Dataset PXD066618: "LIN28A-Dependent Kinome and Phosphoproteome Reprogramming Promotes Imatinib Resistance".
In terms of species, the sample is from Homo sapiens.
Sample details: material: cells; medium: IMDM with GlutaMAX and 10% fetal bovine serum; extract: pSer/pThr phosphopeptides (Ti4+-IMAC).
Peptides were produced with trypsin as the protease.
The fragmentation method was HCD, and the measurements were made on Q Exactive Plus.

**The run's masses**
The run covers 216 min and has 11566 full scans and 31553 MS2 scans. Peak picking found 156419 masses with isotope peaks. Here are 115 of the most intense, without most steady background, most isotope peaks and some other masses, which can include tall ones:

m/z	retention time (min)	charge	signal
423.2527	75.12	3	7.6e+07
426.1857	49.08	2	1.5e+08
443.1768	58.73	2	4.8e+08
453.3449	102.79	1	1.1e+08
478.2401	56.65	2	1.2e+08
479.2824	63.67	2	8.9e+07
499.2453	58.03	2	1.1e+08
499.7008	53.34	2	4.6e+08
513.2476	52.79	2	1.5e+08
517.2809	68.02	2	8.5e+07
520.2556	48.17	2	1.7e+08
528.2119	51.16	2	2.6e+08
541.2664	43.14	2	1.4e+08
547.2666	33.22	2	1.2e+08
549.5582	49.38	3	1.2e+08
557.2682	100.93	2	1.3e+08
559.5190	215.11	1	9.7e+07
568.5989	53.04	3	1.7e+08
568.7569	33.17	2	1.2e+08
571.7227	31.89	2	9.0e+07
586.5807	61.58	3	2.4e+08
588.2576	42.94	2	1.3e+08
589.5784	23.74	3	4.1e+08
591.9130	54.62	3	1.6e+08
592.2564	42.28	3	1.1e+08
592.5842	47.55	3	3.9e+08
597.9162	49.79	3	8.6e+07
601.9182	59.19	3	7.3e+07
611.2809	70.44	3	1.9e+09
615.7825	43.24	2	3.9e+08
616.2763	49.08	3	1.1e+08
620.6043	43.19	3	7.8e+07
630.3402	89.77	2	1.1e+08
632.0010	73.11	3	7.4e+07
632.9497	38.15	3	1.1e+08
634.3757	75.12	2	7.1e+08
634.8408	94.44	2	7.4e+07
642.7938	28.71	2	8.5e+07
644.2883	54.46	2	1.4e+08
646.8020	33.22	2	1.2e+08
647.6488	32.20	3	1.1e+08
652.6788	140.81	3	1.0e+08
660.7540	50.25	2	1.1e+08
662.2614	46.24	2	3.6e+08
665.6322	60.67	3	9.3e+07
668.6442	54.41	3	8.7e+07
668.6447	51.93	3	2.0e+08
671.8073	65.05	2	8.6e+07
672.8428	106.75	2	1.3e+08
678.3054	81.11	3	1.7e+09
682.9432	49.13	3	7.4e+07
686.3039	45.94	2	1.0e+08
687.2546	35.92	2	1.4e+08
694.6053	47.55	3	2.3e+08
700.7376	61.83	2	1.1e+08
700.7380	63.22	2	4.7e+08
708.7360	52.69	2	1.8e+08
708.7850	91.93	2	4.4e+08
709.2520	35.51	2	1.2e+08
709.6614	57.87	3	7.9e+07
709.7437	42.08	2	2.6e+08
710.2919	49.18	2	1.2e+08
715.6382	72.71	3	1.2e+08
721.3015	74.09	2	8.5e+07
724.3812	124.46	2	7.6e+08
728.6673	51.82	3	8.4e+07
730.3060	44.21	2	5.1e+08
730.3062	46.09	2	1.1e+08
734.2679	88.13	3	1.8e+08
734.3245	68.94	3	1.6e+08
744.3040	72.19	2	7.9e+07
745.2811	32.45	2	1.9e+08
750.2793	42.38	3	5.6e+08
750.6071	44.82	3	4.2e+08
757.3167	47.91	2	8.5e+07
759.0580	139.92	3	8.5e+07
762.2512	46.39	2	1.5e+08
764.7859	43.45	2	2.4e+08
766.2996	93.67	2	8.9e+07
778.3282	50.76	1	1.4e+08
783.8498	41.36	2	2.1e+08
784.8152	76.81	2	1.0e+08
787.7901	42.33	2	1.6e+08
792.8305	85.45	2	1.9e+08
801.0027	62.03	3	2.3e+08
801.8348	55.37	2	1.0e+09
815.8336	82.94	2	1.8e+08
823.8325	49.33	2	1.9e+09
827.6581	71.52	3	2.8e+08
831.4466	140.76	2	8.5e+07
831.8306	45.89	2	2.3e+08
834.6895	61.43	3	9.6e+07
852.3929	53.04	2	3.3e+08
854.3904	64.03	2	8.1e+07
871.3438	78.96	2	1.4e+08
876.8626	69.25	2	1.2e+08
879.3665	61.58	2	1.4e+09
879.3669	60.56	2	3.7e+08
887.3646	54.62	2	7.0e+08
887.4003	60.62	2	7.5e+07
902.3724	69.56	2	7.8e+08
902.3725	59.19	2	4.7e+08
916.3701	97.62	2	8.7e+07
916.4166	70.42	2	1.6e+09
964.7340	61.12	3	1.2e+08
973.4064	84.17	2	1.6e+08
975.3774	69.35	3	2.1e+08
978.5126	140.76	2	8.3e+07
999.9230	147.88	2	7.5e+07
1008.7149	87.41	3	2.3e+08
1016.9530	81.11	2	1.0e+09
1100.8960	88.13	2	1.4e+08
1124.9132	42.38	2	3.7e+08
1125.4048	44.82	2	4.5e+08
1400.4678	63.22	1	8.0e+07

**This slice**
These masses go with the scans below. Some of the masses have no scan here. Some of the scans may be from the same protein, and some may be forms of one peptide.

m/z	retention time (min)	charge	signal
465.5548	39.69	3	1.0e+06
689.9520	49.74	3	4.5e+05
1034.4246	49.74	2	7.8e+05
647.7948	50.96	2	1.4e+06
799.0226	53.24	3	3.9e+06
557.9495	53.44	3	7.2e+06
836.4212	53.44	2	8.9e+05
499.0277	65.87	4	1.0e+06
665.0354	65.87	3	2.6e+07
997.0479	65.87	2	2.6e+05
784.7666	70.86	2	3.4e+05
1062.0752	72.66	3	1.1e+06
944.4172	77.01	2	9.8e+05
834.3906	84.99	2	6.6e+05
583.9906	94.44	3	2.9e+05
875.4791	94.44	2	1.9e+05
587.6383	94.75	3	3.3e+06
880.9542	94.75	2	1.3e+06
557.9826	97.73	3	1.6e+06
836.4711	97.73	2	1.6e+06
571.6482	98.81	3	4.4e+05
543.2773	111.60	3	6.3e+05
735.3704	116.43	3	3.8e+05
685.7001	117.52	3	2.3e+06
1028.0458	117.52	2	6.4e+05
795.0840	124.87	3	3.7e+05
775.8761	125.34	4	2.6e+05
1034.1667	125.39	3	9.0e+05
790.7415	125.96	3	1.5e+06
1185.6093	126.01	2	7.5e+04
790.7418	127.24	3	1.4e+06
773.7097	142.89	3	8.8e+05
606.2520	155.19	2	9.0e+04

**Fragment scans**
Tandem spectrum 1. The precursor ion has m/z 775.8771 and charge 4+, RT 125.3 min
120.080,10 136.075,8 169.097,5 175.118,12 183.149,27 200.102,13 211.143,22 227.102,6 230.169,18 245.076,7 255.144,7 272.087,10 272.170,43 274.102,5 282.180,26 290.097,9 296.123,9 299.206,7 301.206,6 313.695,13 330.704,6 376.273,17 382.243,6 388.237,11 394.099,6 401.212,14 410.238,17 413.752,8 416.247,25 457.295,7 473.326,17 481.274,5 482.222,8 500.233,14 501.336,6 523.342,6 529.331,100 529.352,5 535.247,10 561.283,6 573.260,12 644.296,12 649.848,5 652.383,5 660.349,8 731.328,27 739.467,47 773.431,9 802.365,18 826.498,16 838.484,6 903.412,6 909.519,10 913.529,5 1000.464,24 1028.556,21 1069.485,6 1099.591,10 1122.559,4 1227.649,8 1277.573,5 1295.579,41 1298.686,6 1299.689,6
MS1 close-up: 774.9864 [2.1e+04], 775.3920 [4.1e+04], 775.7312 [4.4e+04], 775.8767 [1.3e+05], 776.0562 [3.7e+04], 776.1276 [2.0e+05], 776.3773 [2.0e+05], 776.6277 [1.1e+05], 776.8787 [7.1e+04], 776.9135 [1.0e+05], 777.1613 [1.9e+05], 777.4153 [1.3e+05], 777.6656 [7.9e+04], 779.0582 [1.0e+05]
Ranking:
1) (tmt)-WIPLSSDAQAPLAQPES(ph)PTASAGDEPR: 99%
Fragment assignments: 529.331 (b2); 739.467 (b4); 272.170 (y2); 1295.579 (y13-98); 731.328 (y7); 183.149 (internal IP-28); 282.180 (internal APL); 416.247 (b1); 1000.464 (y10); 211.143 (internal IP); 1028.556 (b7); 230.169 (tag ion); 802.365 (y8); 410.238 (internal QAPL); 826.498 (b5); 401.212 (y3); 500.233 (internal PLSSD); 200.102 (internal AQ); 175.118 (y1); 644.296 (y6); 573.260 (y5); 272.087 (internal SSD-18); 535.247 (y11-98^2); 1099.591 (b8); 290.097 (internal SSD); 1227.649 (b9); 245.076 (internal DE); 255.144 (y2-17); 1299.689 (b10+i); 903.412 (y9); 394.099 (internal PES(ph)); 501.336 (a2); 1298.686 (b10); 1069.485 (y11-98); 227.102 (internal PE); 169.097 (internal AP); 274.102 (internal SDA); 1277.573 (y25-18^2); 913.529 (b6)

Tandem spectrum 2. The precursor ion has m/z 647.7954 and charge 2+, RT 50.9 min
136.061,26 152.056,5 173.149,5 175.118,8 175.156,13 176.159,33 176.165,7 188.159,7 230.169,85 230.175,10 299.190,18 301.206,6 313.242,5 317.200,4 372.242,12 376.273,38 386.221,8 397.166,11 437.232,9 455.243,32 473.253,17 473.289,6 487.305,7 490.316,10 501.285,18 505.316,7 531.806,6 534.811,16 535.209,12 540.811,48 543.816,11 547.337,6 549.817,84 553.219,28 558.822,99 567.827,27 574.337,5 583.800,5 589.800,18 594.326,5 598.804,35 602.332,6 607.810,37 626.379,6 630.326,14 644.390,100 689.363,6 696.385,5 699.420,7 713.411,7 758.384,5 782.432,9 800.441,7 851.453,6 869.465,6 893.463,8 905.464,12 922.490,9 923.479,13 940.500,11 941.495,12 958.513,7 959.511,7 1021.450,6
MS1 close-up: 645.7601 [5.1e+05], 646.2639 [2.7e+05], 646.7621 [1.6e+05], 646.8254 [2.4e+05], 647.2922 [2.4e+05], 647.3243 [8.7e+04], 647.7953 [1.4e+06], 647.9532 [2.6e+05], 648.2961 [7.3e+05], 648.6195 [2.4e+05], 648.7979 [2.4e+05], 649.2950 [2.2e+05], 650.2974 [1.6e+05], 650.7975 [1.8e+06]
Ranking:
1) (tmt)-S(ph)SS(ph)PGNK(tmt): 95%
2) (tmt)-SS(ph)S(ph)PGNK(tmt): 5%
Positional isomers that this scan does not fully resolve.
Fragment assignments (best match): 644.390 (y4); 230.169 (tag ion); 376.273 (y1); 598.804 (prec-98^2); 553.219 (b3-98); 397.166 (b1); 490.316 (y2); 386.221 (b2-98); 713.411 (y5-98); 800.441 (y6-98); 547.337 (y3); 473.289 (y2-17); 626.379 (y4-18)

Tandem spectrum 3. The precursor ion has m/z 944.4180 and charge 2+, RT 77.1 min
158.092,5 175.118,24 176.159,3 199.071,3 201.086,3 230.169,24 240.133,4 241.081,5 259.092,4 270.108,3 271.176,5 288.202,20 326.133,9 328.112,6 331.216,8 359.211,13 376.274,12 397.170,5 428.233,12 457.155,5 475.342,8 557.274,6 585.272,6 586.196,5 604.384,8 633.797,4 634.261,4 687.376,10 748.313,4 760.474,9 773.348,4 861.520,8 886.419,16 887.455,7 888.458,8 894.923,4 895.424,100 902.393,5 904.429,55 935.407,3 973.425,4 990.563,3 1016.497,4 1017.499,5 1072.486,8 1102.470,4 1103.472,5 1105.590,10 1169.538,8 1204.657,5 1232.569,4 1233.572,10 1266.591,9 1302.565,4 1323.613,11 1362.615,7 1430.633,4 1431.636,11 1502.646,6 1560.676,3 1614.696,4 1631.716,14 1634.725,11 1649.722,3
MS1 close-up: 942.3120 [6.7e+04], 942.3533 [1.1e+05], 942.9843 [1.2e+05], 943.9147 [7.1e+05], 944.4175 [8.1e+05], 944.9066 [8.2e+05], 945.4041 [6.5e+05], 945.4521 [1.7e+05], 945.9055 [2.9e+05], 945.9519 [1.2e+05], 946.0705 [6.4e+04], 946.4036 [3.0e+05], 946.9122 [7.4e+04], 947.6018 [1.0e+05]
Ranking:
1) (tmt)-ES(ph)ESEEAEAGAAELR with an M+1 precursor: 98%
Fragment assignments: 895.424 (prec-98^2+i); 175.118 (y1); 230.169 (tag ion); 288.202 (y2); 359.211 (b1); 428.233 (b2-98); 1431.636 (y14-98+i); 1233.572 (y12+i); 687.376 (y7); 331.216 (a1); 888.458 (y9+i); 887.455 (y9); 557.274 (b3-98); 271.176 (y2-17); 1103.472 (b8-98+i); 1017.499 (y10+i); 902.393 (b6-98); 158.092 (y1-17); 894.923 (prec-98^2); 1232.569 (y12); 1016.497 (y10); 773.348 (b5-98); 1102.470 (b8-98); 973.425 (b7-98); 1430.633 (y14-98)

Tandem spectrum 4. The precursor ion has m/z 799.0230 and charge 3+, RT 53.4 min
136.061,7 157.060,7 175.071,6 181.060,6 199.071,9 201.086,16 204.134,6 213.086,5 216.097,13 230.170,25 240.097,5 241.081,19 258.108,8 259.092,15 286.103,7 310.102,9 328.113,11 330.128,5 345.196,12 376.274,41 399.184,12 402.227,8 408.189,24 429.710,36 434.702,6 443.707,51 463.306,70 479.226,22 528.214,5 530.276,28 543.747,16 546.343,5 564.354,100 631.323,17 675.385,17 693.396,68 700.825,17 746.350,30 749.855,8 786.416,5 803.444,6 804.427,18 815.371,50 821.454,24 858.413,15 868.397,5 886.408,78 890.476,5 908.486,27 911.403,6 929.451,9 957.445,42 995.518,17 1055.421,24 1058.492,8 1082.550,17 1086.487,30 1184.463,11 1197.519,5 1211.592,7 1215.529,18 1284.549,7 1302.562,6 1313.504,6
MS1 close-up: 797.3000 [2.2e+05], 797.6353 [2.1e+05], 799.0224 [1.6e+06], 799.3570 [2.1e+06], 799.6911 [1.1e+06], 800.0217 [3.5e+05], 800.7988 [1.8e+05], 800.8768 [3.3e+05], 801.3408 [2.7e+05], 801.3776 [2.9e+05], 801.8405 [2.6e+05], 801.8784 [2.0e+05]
Ranking:
1) (tmt)-DGQTDS(ph)AAEESSSQETSK(tmt): 99%
Fragment assignments: 564.354 (y3); 886.408 (b7-98); 463.306 (y2); 693.396 (y4); 815.371 (b6-98); 957.445 (b8-98); 376.274 (y1); 1086.487 (b9-98); 746.350 (b5); 530.276 (b3); 908.486 (y6); 230.170 (tag ion); 821.454 (y5); 1055.421 (b8); 241.081 (internal EE-18); 804.427 (y5-17); 1215.529 (b10-98); 675.385 (y4-18); 995.518 (y7); 631.323 (b4); 1082.550 (y8); 201.086 (internal AE); 259.092 (internal EE); 216.097 (internal SQ); 345.196 (b1); 1184.463 (b9); 258.108 (internal QE); 402.227 (y5-18^2); 1211.592 (y9); 157.060 (internal SS-18); 1302.562 (b11-98); 803.444 (y5-18); 175.071 (internal SS); 1313.504 (b10); 546.343 (y3-18); 890.476 (y6-18); 330.128 (internal AEE); 240.097 (internal QE-18)

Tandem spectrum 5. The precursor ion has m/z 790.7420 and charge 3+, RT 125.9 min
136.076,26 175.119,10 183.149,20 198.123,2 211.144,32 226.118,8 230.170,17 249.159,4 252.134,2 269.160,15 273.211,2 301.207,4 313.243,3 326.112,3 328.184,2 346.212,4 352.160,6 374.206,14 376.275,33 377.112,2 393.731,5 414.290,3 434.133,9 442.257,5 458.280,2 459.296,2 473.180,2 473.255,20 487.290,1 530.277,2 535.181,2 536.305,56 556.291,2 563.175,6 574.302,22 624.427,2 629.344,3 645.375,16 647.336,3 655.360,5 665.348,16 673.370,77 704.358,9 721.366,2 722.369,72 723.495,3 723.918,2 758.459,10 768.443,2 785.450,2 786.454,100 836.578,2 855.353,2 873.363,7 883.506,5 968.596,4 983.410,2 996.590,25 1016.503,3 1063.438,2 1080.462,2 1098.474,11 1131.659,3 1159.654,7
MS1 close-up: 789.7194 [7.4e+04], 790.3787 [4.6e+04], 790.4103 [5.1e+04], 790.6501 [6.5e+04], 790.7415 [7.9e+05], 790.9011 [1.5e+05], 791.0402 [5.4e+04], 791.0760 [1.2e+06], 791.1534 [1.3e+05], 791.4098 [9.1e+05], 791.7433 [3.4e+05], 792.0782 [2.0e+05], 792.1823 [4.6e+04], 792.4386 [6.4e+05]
Ranking:
1) (tmt)-AGDTVIPLYIPQC(triox)GEC(cam)K(tmt): 90%
Fragment assignments: 786.454 (b6); 673.370 (b5); 722.369 (y4); 536.305 (y2); 376.275 (y1); 211.144 (internal IP); 136.076 (imm Y); 996.590 (b8); 574.302 (b4); 473.255 (b3); 183.149 (internal IP-28); 230.170 (tag ion); 665.348 (y3); 645.375 (a5); 374.206 (internal PLY); 1098.474 (y7); 758.459 (a6); 434.133 (internal PQC(triox)G); 704.358 (y4-18); 226.118 (internal PQ); 1159.654 (b9); 873.363 (y5); 563.175 (internal PQC(triox)GE); 655.360 (b5-18); 883.506 (b7); 968.596 (a8); 301.207 (b1); 1131.659 (a9); 647.336 (y3-18); 556.291 (b4-18); 768.443 (b6-18); 377.112 (internal PQC(triox)); 198.123 (internal PQ-28); 273.211 (a1); 983.410 (y6-18); 855.353 (y5-18); 1080.462 (y7-18); 487.290 (internal IPLY)

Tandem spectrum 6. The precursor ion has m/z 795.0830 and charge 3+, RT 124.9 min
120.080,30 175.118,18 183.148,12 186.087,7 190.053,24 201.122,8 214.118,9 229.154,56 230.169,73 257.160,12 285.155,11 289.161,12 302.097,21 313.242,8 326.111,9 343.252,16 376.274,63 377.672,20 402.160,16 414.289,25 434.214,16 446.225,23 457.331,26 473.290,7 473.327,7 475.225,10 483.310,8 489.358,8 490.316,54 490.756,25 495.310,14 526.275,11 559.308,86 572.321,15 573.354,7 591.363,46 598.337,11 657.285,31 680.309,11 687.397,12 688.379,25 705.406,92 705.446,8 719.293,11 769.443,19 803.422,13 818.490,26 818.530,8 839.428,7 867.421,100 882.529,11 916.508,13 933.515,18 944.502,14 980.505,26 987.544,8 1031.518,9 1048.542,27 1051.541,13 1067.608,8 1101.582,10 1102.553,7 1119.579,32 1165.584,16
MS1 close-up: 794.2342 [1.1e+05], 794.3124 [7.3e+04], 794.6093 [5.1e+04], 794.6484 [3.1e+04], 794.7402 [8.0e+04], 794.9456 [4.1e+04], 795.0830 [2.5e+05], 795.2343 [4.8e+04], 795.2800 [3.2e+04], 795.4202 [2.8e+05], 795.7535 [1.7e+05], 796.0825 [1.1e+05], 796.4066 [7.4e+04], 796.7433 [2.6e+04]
Ranking:
1) (tmt)-M(ox)S(ph)LPLLAGGVADDINTNK(tmt): 99%
Fragment assignments: 867.421 (b5); 705.406 (y4); 559.308 (b3-98); 230.169 (tag ion); 376.274 (y1); 490.316 (y2); 591.363 (y3); 1119.579 (y8); 657.285 (b3); 1048.542 (y7); 818.490 (y5); 980.505 (b6); 688.379 (y4-17); 446.225 (b2-98); 302.097 (internal ADD); 769.443 (b5-98); 933.515 (y6); 1165.584 (b9); 803.422 (b5-64); 916.508 (b6-64); 1051.541 (b7); 687.397 (y4-18); 285.155 (internal AGGV); 882.529 (b6-98); 1101.582 (b9-64); 214.118 (internal GGV); 1031.518 (y7-17); 987.544 (b7-64); 1067.608 (b9-98); 186.087 (internal AGG); 573.354 (y3-18); 1102.553 (y8-17); 473.290 (y2-17); 839.428 (a5)

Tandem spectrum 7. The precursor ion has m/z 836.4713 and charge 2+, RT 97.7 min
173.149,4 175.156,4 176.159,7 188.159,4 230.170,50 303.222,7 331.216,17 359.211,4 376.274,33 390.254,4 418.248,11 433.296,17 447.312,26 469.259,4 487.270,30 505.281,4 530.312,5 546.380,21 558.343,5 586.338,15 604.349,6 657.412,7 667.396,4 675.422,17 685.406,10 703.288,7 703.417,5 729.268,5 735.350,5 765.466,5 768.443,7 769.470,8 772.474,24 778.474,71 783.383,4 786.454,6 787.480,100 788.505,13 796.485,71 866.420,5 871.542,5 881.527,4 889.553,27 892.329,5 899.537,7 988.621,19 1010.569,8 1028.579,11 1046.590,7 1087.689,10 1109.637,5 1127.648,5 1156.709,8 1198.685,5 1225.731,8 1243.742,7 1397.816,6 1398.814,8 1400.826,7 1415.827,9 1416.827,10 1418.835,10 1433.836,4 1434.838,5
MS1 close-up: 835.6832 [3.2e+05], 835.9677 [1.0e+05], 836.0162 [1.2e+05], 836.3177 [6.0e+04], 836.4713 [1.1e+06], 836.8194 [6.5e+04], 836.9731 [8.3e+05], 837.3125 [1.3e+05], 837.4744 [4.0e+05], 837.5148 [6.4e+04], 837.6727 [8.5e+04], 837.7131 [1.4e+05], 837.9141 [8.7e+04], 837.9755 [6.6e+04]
Ranking:
1) (tmt)-TSS(ph)VVTLEVAK(tmt): 99%
Fragment assignments: 787.480 (prec-98^2); 230.170 (tag ion); 376.274 (y1); 487.270 (b3-98); 889.553 (y6); 447.312 (y2); 546.380 (y3); 988.621 (y7); 331.216 (b1); 675.422 (y4); 586.338 (b4-98); 788.505 (y5); 418.248 (b2); 1028.579 (b8-98); 1087.689 (y8); 685.406 (b5-98); 1156.709 (y9-98); 1243.742 (y10-98); 303.222 (a1); 657.412 (y4-18); 899.537 (b7-98); 786.454 (b6-98); 1127.648 (b9-98); 1198.685 (b10-98); 871.542 (y6-18); 866.420 (b6-18); 390.254 (a2); 783.383 (b5)

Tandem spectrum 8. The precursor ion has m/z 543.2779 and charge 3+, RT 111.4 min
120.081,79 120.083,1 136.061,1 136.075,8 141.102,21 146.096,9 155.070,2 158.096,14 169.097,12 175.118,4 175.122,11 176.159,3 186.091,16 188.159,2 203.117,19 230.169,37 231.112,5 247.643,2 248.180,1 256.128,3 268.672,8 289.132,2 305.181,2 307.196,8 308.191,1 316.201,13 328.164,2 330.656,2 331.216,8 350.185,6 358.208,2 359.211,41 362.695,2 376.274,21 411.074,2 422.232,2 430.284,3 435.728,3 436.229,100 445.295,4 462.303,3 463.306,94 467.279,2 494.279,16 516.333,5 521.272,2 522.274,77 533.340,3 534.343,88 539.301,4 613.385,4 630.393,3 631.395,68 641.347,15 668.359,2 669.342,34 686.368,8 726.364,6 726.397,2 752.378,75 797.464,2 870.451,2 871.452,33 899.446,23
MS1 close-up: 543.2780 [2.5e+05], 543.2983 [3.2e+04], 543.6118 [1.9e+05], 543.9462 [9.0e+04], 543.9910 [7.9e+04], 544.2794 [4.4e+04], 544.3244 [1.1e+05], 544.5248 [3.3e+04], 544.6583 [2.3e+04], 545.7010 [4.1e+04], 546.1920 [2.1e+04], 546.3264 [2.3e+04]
Ranking:
1) (tmt)-EYFT(ph)FPASK(tmt): 99%
Fragment assignments: 463.306 (y2); 534.343 (y3); 120.081 (imm F); 522.274 (b2); 752.378 (b4-98); 631.395 (y4); 359.211 (b1); 230.169 (tag ion); 669.342 (b3); 899.446 (b5-98); 376.274 (y1); 141.102 (internal PA-28); 494.279 (a2); 641.347 (a3); 316.201 (y4^2); 169.097 (internal PA); 136.075 (imm Y); 307.196 (y4-18^2); 331.216 (a1); 516.333 (y3-18); 613.385 (y4-18); 445.295 (y2-18); 256.128 (internal PAS)

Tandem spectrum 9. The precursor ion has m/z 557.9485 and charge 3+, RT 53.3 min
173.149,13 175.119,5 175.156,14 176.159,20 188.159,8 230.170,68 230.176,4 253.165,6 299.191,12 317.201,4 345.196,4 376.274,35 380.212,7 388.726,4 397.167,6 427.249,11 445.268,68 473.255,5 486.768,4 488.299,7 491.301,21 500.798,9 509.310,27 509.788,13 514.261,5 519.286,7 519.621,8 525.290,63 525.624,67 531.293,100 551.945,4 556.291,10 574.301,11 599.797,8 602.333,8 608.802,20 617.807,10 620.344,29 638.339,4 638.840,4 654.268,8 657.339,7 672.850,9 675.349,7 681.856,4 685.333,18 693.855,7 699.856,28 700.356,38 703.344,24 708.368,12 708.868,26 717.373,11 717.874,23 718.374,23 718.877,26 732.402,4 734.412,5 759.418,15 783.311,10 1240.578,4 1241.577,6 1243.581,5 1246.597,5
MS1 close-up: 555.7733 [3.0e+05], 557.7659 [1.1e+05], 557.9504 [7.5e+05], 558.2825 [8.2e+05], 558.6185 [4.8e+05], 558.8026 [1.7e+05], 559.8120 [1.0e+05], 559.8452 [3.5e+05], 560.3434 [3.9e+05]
Ranking:
1) (tmt)-S(ph)QEELREDK(tmt): 99%
Fragment assignments: 230.170 (tag ion); 445.268 (y5^2); 525.624 (prec-98^3+i); 525.290 (prec-98^3); 376.274 (y1); 620.344 (y3); 491.301 (y2); 685.333 (b4-98); 759.418 (y4-17); 509.788 (y6^2); 427.249 (b2-98); 556.291 (b3-98); 783.311 (b4); 599.797 (b8-98^2); 602.333 (y3-18); 654.268 (b3); 380.212 (y4-17^2); 397.167 (b1); 514.261 (internal LRED); 388.726 (y4^2); 638.840 (y8^2+i); 638.339 (y8^2); 551.945 (prec-18^3)

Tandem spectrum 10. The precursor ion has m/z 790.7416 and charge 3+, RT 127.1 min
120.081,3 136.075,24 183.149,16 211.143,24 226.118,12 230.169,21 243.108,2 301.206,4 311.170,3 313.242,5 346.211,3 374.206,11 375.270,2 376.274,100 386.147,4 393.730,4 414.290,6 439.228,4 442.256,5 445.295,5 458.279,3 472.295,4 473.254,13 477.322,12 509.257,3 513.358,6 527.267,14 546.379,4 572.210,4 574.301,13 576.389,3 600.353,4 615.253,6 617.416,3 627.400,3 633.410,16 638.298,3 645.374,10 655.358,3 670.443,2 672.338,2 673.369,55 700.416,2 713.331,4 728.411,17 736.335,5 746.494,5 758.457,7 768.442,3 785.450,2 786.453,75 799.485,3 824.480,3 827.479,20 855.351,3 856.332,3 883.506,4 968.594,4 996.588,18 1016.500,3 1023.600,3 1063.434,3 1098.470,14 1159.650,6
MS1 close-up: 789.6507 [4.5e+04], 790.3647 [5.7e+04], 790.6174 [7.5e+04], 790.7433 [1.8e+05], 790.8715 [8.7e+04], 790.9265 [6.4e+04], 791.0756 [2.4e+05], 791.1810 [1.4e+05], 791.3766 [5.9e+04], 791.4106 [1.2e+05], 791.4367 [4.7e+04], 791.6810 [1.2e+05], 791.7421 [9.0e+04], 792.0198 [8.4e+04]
The same precursor as scan 5. A modification may sit on another residue here, which would move the fragments between the two sites. The peaks in common include that scan's b4, b5, b6, b7, b8, b9, y1 and y7.
Ranking:
1) (tmt)-AGDTVIPLYIPQC(cam)GEC(triox)K(tmt): 90%
Fragment assignments: 376.274 (y1); 786.453 (b6); 673.369 (b5); 211.143 (internal IP); 136.075 (imm Y); 230.169 (tag ion); 996.588 (b8); 183.149 (internal IP-28); 1098.470 (y7); 527.267 (y2); 574.301 (b4); 473.254 (b3); 226.118 (internal PQ); 374.206 (internal PLY); 645.374 (a5); 758.457 (a6); 1159.650 (b9); 572.210 (internal PQC(cam)GE); 713.331 (y4); 883.506 (b7); 301.206 (b1); 968.594 (a8); 386.147 (internal PQC(cam)); 856.332 (y5-17); 655.358 (b5-18); 509.257 (y2-18); 638.298 (y3-18); 768.442 (b6-18); 855.351 (y5-18)

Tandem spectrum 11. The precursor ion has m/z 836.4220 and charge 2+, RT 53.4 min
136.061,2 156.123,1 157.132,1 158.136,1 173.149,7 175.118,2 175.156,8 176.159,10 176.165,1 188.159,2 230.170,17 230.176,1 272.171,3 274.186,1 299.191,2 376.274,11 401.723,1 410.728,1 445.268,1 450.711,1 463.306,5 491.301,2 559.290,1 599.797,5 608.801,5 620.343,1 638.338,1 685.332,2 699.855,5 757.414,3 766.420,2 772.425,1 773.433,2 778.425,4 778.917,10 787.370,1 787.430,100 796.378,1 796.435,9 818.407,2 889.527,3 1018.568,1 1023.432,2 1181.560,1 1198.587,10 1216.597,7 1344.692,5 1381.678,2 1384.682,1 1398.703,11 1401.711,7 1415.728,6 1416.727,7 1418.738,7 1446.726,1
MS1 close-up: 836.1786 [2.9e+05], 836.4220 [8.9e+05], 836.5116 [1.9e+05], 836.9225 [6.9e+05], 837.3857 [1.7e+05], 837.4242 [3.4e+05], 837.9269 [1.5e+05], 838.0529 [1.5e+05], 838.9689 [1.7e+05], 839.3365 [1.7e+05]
Same neutral mass as scan 9, in a different charge state and at about the same time. Recurring here: scan 9's y1, y2, y3, y5^2 and y8^2.
Ranking:
1) (tmt)-S(ph)QEELREDK(tmt): 98%
Fragment assignments: 787.430 (prec-98^2); 230.170 (tag ion); 376.274 (y1); 1198.587 (b8-98); 599.797 (b8-98^2); 889.527 (y5); 685.332 (b4-98); 491.301 (y2); 445.268 (y5^2); 1018.568 (y6); 620.343 (y3); 638.338 (y8^2)

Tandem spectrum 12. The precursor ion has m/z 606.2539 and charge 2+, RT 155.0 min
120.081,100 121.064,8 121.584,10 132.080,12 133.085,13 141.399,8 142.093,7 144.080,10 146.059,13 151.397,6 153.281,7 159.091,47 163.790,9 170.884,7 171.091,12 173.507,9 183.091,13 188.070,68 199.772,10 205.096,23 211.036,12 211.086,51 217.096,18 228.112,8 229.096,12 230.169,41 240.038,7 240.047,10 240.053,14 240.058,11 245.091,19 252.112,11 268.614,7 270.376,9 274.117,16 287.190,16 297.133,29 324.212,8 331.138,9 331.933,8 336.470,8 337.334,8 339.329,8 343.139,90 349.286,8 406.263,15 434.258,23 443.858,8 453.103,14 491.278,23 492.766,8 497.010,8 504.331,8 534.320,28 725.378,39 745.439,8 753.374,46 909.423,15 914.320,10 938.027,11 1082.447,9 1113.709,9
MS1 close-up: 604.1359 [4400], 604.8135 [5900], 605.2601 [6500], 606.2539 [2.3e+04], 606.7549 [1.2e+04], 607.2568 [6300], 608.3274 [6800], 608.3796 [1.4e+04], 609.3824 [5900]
Ranking:
1) (tmt)-GFGDFSS(ph)W: 85%
2) (tmt)-GFGDFS(ph)SW: 10%
Positional isomers that this scan does not fully resolve.
Fragment assignments (best match): 120.081 (imm F); 159.091 (imm W); 753.374 (b5); 230.169 (tag ion); 725.378 (a5); 205.096 (y1); 491.278 (b3); 434.258 (b2); 274.117 (y2-98); 287.190 (b1); 909.423 (b7-98); 406.263 (a2)

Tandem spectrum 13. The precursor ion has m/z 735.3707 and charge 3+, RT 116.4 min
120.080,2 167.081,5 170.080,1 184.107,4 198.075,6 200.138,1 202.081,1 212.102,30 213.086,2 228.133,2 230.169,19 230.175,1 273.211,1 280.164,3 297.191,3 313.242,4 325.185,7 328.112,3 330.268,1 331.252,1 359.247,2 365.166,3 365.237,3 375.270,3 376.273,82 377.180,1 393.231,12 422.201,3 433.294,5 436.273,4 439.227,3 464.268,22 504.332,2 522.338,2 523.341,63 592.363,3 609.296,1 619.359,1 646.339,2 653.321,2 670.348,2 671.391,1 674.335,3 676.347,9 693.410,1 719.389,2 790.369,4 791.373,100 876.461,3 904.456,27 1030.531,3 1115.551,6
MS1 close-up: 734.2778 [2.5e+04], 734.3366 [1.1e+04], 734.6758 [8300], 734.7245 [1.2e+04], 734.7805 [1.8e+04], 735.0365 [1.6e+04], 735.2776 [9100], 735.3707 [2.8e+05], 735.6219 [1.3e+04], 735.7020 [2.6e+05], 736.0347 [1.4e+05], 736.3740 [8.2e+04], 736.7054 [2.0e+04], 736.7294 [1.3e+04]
Ranking:
1) (tmt)-YAPDDIPNINSTC(triox)FK(tmt): 90%
Fragment assignments: 791.373 (b5); 376.273 (y1); 523.341 (y2); 212.102 (internal PN); 904.456 (b6); 464.268 (b2); 230.169 (tag ion); 393.231 (b1); 676.347 (b4); 325.185 (internal IPN); 1115.551 (b8); 184.107 (internal PN-28); 436.273 (a2); 439.227 (internal PNIN); 876.461 (a6); 328.112 (internal PDD); 674.335 (y3); 365.237 (a1); 120.080 (imm F); 213.086 (internal PD); 228.133 (internal NI); 359.247 (y1-17); 200.138 (internal NI-28); 202.081 (internal NS)

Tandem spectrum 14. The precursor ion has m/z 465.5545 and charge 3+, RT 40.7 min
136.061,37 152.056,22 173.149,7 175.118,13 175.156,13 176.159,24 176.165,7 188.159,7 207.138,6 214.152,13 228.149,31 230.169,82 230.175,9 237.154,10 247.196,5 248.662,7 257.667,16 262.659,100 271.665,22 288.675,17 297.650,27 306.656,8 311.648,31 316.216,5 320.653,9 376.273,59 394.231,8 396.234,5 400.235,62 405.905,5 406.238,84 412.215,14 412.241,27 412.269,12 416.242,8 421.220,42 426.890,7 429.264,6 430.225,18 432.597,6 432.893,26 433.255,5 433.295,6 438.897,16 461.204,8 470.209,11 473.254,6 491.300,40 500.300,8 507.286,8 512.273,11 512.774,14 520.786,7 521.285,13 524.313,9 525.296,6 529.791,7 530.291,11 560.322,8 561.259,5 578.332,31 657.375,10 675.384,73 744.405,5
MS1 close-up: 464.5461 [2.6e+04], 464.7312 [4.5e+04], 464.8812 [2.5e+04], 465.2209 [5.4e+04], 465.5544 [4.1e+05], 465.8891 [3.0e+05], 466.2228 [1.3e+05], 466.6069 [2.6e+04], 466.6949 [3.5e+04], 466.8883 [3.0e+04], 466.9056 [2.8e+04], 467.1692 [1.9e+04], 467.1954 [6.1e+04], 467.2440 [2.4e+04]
Ranking:
1) (tmt)-S(ph)RS(ph)PSDK(tmt): 98%
Fragment assignments: 230.169 (tag ion); 675.384 (y4); 376.273 (y1); 491.300 (y2); 311.648 (b3-98^2); 228.149 (b2-98^2); 578.332 (y3); 432.893 (prec-98^3); 237.154 (y2-18^2); 657.375 (y4-18); 560.322 (y3-18); 461.204 (b6-98^2); 744.405 (y5-98)

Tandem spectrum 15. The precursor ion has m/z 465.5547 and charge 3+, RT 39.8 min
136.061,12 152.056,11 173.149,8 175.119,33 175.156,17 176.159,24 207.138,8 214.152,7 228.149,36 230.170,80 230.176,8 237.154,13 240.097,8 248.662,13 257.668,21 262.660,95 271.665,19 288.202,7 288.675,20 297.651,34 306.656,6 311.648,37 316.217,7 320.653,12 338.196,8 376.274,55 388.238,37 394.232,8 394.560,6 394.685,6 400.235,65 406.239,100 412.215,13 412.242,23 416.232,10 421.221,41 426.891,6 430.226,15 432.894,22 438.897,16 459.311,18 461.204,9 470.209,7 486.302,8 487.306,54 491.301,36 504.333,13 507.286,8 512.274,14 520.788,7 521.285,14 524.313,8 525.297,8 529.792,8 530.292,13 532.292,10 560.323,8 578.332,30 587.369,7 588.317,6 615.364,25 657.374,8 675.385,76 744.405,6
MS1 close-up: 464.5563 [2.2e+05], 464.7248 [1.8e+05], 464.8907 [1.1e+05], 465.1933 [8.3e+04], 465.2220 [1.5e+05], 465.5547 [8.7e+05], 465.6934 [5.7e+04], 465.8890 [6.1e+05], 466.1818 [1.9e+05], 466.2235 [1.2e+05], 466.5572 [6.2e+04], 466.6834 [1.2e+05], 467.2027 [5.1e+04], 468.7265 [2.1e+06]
The same precursor as scan 14. Shared peaks include scan 14's y1, y2, y3 and y4.
Ranking:
1) (tmt)-S(ph)RS(ph)PSDK(tmt): 99%
Fragment assignments: 230.170 (tag ion); 675.385 (y4); 376.274 (y1); 311.648 (b3-98^2); 491.301 (y2); 228.149 (b2-98^2); 578.332 (y3); 432.894 (prec-98^3); 461.204 (b6-98^2); 657.374 (y4-18); 560.323 (y3-18); 338.196 (y4^2); 744.405 (y5-98)

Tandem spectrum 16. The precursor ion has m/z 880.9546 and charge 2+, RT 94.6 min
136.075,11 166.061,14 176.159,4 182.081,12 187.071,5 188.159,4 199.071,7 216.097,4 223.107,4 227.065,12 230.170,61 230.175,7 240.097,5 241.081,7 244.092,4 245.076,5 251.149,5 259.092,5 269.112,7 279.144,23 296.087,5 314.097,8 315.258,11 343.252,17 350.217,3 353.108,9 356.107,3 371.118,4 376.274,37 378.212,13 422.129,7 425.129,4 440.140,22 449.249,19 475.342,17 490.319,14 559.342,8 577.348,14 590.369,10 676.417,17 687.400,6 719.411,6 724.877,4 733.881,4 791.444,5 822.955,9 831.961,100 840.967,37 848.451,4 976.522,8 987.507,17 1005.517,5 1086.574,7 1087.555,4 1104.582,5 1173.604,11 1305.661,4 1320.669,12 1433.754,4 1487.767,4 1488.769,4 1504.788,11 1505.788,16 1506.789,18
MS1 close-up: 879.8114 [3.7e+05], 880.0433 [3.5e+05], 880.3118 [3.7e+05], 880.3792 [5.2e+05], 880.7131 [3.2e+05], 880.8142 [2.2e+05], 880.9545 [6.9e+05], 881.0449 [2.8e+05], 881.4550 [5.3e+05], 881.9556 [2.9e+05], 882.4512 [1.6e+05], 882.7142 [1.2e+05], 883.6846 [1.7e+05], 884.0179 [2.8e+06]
Ranking:
1) (tmt)-LFS(ph)QGQDVSNK(tmt): 99%
Fragment assignments: 831.961 (prec-98^2); 230.170 (tag ion); 376.274 (y1); 676.417 (y4); 987.507 (b7-98); 343.252 (b1); 577.348 (y3); 490.319 (b2); 1320.669 (y10-98); 315.258 (a1); 1173.604 (b9-98); 976.522 (y7); 559.342 (b3-98); 1086.574 (b8-98); 687.400 (b4-98); 1104.582 (y8); 791.444 (y5); 1087.555 (y8-17)

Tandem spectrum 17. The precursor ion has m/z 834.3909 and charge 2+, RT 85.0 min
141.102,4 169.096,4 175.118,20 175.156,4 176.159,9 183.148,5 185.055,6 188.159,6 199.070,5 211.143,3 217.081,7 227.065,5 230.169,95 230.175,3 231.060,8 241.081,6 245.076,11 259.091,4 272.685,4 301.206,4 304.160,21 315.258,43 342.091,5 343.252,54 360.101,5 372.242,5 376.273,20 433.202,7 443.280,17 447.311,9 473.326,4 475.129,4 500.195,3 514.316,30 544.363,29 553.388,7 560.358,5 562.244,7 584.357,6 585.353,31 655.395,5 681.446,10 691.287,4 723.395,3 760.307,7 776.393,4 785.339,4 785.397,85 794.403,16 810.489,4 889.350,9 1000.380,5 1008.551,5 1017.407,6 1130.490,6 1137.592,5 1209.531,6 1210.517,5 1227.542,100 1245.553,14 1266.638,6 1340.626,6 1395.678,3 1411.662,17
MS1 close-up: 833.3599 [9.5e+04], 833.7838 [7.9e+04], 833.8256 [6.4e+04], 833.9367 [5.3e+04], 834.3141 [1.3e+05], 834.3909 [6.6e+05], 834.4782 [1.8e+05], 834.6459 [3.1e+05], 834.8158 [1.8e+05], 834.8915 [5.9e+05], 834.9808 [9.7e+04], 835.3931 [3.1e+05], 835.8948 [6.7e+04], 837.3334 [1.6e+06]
Ranking:
1) (tmt)-LPLQES(ph)EEEER: 99%
Fragment assignments: 1227.542 (y10-98); 230.169 (tag ion); 785.397 (prec-98^2); 343.252 (b1); 315.258 (a1); 304.160 (y2); 175.118 (y1); 681.446 (b4); 889.350 (y7-98); 760.307 (y6-98); 562.244 (y4); 433.202 (y3); 553.388 (b3); 1130.490 (y9-98); 1017.407 (y8-98); 1266.638 (b9-98); 241.081 (internal EE-18); 183.148 (internal PL-28); 1137.592 (b8-98); 1008.551 (b7-98); 810.489 (b5); 691.287 (y5); 259.091 (internal EE); 1395.678 (b10-98); 211.143 (internal PL)

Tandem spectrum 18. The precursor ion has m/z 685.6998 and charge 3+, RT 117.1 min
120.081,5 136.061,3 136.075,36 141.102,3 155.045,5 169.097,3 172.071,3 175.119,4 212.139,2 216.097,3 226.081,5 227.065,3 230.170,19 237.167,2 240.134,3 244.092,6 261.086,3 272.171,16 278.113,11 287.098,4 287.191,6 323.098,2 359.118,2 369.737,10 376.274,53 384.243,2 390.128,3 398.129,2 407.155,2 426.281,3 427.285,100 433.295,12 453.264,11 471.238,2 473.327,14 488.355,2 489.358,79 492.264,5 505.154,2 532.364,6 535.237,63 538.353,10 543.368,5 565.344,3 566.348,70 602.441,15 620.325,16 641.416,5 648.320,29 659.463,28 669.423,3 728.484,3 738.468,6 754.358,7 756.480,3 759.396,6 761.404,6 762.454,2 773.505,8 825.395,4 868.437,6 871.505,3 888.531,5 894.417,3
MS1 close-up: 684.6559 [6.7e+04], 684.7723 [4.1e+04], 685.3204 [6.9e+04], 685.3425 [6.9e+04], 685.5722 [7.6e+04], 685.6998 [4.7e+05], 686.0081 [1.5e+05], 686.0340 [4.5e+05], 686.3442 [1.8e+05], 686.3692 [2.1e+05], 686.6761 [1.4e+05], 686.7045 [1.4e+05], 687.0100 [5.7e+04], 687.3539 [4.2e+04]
Ranking:
1) (tmt)-GPC(triox)IIYNEDNGIIK(tmt): 90%
Fragment assignments: 489.358 (y2); 535.237 (b3); 376.274 (y1); 136.075 (imm Y); 648.320 (b4); 659.463 (y4); 230.170 (tag ion); 620.325 (a4); 602.441 (y3); 278.113 (internal YN); 773.505 (y5); 244.092 (internal NE); 287.191 (b1); 761.404 (b5); 888.531 (y6); 226.081 (internal NE-18); 287.098 (internal DNG); 871.505 (y6-17); 216.097 (internal NE-28); 172.071 (internal NG); 756.480 (y5-17); 407.155 (internal YNE); 384.243 (b2); 359.118 (internal NED)

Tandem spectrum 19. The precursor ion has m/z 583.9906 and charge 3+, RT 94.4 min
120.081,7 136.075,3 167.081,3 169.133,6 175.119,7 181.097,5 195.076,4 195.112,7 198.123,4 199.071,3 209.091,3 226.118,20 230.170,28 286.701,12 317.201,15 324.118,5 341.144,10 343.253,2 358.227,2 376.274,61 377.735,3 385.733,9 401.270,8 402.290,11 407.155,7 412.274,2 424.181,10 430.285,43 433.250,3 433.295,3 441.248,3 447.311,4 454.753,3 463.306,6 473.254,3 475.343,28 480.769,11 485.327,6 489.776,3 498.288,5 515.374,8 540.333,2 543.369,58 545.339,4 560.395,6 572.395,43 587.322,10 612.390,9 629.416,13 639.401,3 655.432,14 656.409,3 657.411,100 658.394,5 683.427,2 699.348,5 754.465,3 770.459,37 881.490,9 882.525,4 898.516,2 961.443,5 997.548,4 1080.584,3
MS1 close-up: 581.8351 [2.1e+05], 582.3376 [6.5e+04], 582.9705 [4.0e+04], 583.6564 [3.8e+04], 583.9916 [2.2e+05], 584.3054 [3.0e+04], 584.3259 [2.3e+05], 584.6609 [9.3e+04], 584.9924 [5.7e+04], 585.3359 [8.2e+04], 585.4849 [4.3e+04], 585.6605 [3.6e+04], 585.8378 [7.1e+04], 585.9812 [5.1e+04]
Ranking:
1) (tmt)-SLLNPQDT(ph)PVK(tmt): 99%
Fragment assignments: 657.411 (b4); 376.274 (y1); 543.369 (b3); 430.285 (b2); 572.395 (y3); 770.459 (y5-98); 475.343 (y2); 230.170 (tag ion); 226.118 (internal PQ); 317.201 (b1); 655.432 (y4-98); 629.416 (a4); 286.701 (y3^2); 402.290 (a2); 341.144 (internal PQD); 385.733 (y5-98^2); 515.374 (a3); 498.288 (y7-98^2); 198.123 (internal PQ-28); 882.525 (b6); 997.548 (b7); 639.401 (b4-18); 1080.584 (b8-98); 754.465 (b5); 412.274 (b2-18); 898.516 (y6-98)

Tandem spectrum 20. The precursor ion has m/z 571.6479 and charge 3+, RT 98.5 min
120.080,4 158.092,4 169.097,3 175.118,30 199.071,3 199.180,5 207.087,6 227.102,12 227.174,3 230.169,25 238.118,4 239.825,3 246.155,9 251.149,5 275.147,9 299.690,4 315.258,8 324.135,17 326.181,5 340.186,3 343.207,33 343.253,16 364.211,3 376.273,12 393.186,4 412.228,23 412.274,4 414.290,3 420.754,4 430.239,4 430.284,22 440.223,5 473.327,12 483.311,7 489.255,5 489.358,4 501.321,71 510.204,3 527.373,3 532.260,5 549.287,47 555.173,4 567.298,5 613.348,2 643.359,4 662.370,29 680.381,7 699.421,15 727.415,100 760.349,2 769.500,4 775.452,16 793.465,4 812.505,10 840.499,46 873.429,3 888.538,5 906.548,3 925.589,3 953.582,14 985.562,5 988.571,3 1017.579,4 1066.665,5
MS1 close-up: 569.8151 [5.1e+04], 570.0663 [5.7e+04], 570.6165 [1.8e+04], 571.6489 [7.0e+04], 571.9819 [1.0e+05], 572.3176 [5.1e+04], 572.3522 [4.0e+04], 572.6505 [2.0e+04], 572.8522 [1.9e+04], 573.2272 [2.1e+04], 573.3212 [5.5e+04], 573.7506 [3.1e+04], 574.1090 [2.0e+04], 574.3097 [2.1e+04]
Ranking:
1) (tmt)-ISAPELLLHS(ph)PAR: 99%
Fragment assignments: 727.415 (b5); 501.321 (b3); 549.287 (y5-98); 840.499 (b6); 343.207 (y3); 175.118 (y1); 662.370 (y6-98); 230.169 (tag ion); 412.228 (y4-98); 430.284 (b2); 324.135 (y5^2); 775.452 (y7-98); 343.253 (b1); 699.421 (a5); 953.582 (b7); 227.102 (internal PE); 473.327 (a3); 812.505 (a6); 275.147 (y5-98^2); 246.155 (y2); 315.258 (a1); 483.311 (b3-18); 888.538 (y8-98); 1066.665 (b8); 251.149 (internal LH); 199.180 (internal LL-28); 326.181 (y3-17); 412.274 (b2-18); 158.092 (y1-17); 1017.579 (y9-98); 925.589 (a7); 510.204 (y4); 340.186 (internal PEL); 169.097 (internal AP); 227.174 (internal LL); 873.429 (y7); 760.349 (y6)

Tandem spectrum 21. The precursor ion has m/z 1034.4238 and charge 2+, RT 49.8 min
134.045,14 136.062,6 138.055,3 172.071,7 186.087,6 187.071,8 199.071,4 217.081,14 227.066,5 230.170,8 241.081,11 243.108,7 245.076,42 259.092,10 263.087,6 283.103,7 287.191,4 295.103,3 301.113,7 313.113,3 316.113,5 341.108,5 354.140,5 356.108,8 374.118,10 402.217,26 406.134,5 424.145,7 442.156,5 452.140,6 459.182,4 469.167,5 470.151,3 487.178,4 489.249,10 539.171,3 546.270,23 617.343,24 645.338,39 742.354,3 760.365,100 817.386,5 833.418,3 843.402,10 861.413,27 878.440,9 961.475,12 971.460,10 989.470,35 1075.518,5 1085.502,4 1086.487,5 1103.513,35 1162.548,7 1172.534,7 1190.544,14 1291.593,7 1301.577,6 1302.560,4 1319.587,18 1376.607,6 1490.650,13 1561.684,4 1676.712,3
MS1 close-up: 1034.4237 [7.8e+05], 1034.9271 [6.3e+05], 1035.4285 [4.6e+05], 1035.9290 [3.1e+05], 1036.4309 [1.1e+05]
Ranking:
1) (tmt)-GDSGVDTQNSEGNADEED: 99%
Fragment assignments: 760.365 (b6); 245.076 (y2-18); 645.338 (b5); 1103.513 (b9); 989.470 (b8); 861.413 (b7); 402.217 (b2); 617.343 (a5); 546.270 (b4); 1319.587 (b11); 217.081 (internal DT); 134.045 (y1); 1190.544 (b10); 1490.650 (b13); 961.475 (a8); 241.081 (internal EE-18); 843.402 (b7-18); 971.460 (b8-18); 374.118 (y3-18); 259.092 (internal EE); 489.249 (b3); 230.170 (tag ion); 187.071 (internal EG); 1291.593 (a11); 1162.548 (a10); 301.113 (internal EGN); 283.103 (internal EGN-18); 243.108 (internal QN); 1172.534 (b10-18); 172.071 (internal GN); 1376.607 (b12); 1301.577 (b11-18); 263.087 (y2); 186.087 (internal NA); 316.113 (internal ADE); 1075.518 (a9); 1086.487 (b9-17); 459.182 (internal DTQN); 1302.560 (b11-17); 287.191 (b1); 1085.502 (b9-18); 199.071 (internal DT-18); 1561.684 (b14); 1676.712 (b15); 742.354 (b6-18); 833.418 (a7)

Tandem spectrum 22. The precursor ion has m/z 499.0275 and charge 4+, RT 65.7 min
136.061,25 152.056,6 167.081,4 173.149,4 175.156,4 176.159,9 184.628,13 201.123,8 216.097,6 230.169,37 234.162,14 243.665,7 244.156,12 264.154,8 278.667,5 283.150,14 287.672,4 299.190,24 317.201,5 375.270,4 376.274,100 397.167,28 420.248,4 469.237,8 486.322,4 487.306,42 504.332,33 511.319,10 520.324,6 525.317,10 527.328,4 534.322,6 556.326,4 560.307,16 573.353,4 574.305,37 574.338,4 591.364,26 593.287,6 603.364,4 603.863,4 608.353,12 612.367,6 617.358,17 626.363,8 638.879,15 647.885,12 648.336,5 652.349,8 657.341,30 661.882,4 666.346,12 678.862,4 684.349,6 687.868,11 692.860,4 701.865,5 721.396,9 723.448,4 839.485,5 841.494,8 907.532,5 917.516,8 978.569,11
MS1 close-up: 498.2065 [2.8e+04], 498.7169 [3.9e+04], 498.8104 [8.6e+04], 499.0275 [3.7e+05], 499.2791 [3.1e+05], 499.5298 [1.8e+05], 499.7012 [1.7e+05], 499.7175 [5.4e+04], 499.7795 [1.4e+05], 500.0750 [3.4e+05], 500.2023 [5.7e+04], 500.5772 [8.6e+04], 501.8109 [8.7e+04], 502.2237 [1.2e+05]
Ranking:
1) (tmt)-S(ph)PVSTRPLPSASQK(tmt): 95%
Fragment assignments: 376.274 (y1); 487.306 (y2-17); 230.169 (tag ion); 574.305 (b8^2); 504.332 (y2); 657.341 (b10-18^2); 397.167 (b1); 591.364 (y3); 617.358 (b10-98^2); 244.156 (y2-17^2); 666.346 (b10^2); 525.317 (b8-98^2); 469.237 (b6^2); 216.097 (internal SQ); 593.287 (b3); 839.485 (b6-98); 701.865 (b11^2); 486.322 (y2-18); 287.672 (y3-17^2); 574.338 (y3-17); 573.353 (y3-18); 420.248 (b6-98^2); 692.860 (b11-18^2)

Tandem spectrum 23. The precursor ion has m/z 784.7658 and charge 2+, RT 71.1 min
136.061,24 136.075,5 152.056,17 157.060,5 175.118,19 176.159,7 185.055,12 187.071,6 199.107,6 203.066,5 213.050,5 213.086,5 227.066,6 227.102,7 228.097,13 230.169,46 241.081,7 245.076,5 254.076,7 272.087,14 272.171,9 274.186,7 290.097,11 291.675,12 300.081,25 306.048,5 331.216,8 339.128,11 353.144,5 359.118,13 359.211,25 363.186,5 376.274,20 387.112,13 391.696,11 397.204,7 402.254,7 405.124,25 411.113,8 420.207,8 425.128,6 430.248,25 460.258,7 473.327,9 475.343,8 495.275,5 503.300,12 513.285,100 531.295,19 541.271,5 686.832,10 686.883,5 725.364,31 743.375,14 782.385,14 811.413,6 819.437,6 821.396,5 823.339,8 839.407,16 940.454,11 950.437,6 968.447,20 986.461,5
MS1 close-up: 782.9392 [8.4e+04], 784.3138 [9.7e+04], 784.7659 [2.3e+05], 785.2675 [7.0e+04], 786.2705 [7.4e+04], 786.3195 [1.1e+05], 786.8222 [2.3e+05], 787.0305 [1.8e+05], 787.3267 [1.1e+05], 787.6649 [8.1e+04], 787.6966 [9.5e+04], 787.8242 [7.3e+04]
Ranking:
1) (tmt)-EAT(ph)PDGGEDS(ph)DS: 55%
2) (tmt)-EAT(ph)PDGGEDSDS(ph): 45%
Positional isomers that this scan does not fully resolve.
Fragment assignments (best match): 513.285 (b3-98); 230.169 (tag ion); 725.364 (b5-98); 430.248 (b2); 359.211 (b1); 405.124 (y4-98); 968.447 (b8-98); 839.407 (b7-98); 782.385 (b6-98); 359.118 (internal DGGE); 290.097 (y3-98); 823.339 (b5); 331.216 (a1); 402.254 (a2); 203.066 (y2-18)

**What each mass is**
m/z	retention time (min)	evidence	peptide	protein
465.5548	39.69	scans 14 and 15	(tmt)-S(ph)RS(ph)PSDK(tmt)	DDX46
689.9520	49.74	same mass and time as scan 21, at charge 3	(tmt)-GDSGVDTQNSEGNADEED	LSM14A
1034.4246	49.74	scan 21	(tmt)-GDSGVDTQNSEGNADEED	LSM14A
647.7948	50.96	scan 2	(tmt)-S(ph)SS(ph)PGNK(tmt) (site uncertain)	DDX46
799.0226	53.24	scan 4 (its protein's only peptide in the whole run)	(tmt)-DGQTDS(ph)AAEESSSQETSK(tmt)	BRPF1 (rests on one peptide)
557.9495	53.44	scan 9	(tmt)-S(ph)QEELREDK(tmt)	AFDN
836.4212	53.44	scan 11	(tmt)-S(ph)QEELREDK(tmt)	AFDN
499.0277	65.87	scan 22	(tmt)-S(ph)PVSTRPLPSASQK(tmt)	LSM14A
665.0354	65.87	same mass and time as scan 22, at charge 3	(tmt)-S(ph)PVSTRPLPSASQK(tmt)	LSM14A
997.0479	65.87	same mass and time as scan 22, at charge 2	(tmt)-S(ph)PVSTRPLPSASQK(tmt)	LSM14A
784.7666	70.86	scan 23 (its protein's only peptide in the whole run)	(tmt)-EAT(ph)PDGGEDS(ph)DS (site uncertain)	DTNBP1 (rests on one peptide)
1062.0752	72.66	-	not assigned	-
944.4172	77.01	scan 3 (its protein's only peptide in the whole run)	(tmt)-ES(ph)ESEEAEAGAAELR with an M+1 precursor	ZNF579 (rests on one peptide)
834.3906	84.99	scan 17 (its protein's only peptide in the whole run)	(tmt)-LPLQES(ph)EEEER	SP100 (rests on one peptide)
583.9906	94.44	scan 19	(tmt)-SLLNPQDT(ph)PVK(tmt)	ZNF318
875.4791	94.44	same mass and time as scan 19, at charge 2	(tmt)-SLLNPQDT(ph)PVK(tmt)	ZNF318
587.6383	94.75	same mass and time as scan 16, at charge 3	(tmt)-LFS(ph)QGQDVSNK(tmt)	AFDN
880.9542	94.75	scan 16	(tmt)-LFS(ph)QGQDVSNK(tmt)	AFDN
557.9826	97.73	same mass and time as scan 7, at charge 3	(tmt)-TSS(ph)VVTLEVAK(tmt)	AFDN
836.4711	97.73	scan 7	(tmt)-TSS(ph)VVTLEVAK(tmt)	AFDN
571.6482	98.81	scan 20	(tmt)-ISAPELLLHS(ph)PAR	ZNF318
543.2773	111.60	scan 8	(tmt)-EYFT(ph)FPASK(tmt)	AFDN
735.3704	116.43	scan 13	(tmt)-YAPDDIPNINSTC(triox)FK(tmt)	AFDN
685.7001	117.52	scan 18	(tmt)-GPC(triox)IIYNEDNGIIK(tmt)	RPL4
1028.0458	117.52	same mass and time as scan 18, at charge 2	(tmt)-GPC(triox)IIYNEDNGIIK(tmt)	RPL4
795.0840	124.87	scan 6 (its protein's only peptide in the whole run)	(tmt)-M(ox)S(ph)LPLLAGGVADDINTNK(tmt)	DLGAP5 (rests on one peptide)
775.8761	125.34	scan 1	(tmt)-WIPLSSDAQAPLAQPES(ph)PTASAGDEPR	OTUD7B
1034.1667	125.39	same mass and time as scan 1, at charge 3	(tmt)-WIPLSSDAQAPLAQPES(ph)PTASAGDEPR	OTUD7B
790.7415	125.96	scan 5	(tmt)-AGDTVIPLYIPQC(triox)GEC(cam)K(tmt)	ADH5
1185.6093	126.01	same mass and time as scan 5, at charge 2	(tmt)-AGDTVIPLYIPQC(triox)GEC(cam)K(tmt)	ADH5
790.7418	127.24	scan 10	(tmt)-AGDTVIPLYIPQC(cam)GEC(triox)K(tmt)	ADH5
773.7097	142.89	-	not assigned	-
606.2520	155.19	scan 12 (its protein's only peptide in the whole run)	(tmt)-GFGDFSS(ph)W (site uncertain)	PPIL2 (rests on one peptide)

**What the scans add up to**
- Scans 2, 14 and 15: 2 peptides of Probable ATP-dependent RNA helicase DDX46 (DDX46, Q7L014). These scans cover residues 24-30 and 104-110 of its 1031 residues.
- Scans 7, 8, 9, 11, 13 and 16: 5 peptides of Afadin (AFDN, P55196). These scans cover residues 858-872, 1081-1091, 1229-1237, 1275-1283 and 1797-1807 of its 1824 residues.
- Scans 19 and 20: 2 peptides of Zinc finger protein 318 (ZNF318, Q5VUA4). These scans cover residues 1876-1899 of its 2279 residues.
- Scans 21 and 22: 2 peptides of Protein LSM14 homolog A (LSM14A, Q8ND56). These scans cover residues 216-229 and 338-355 of its 463 residues.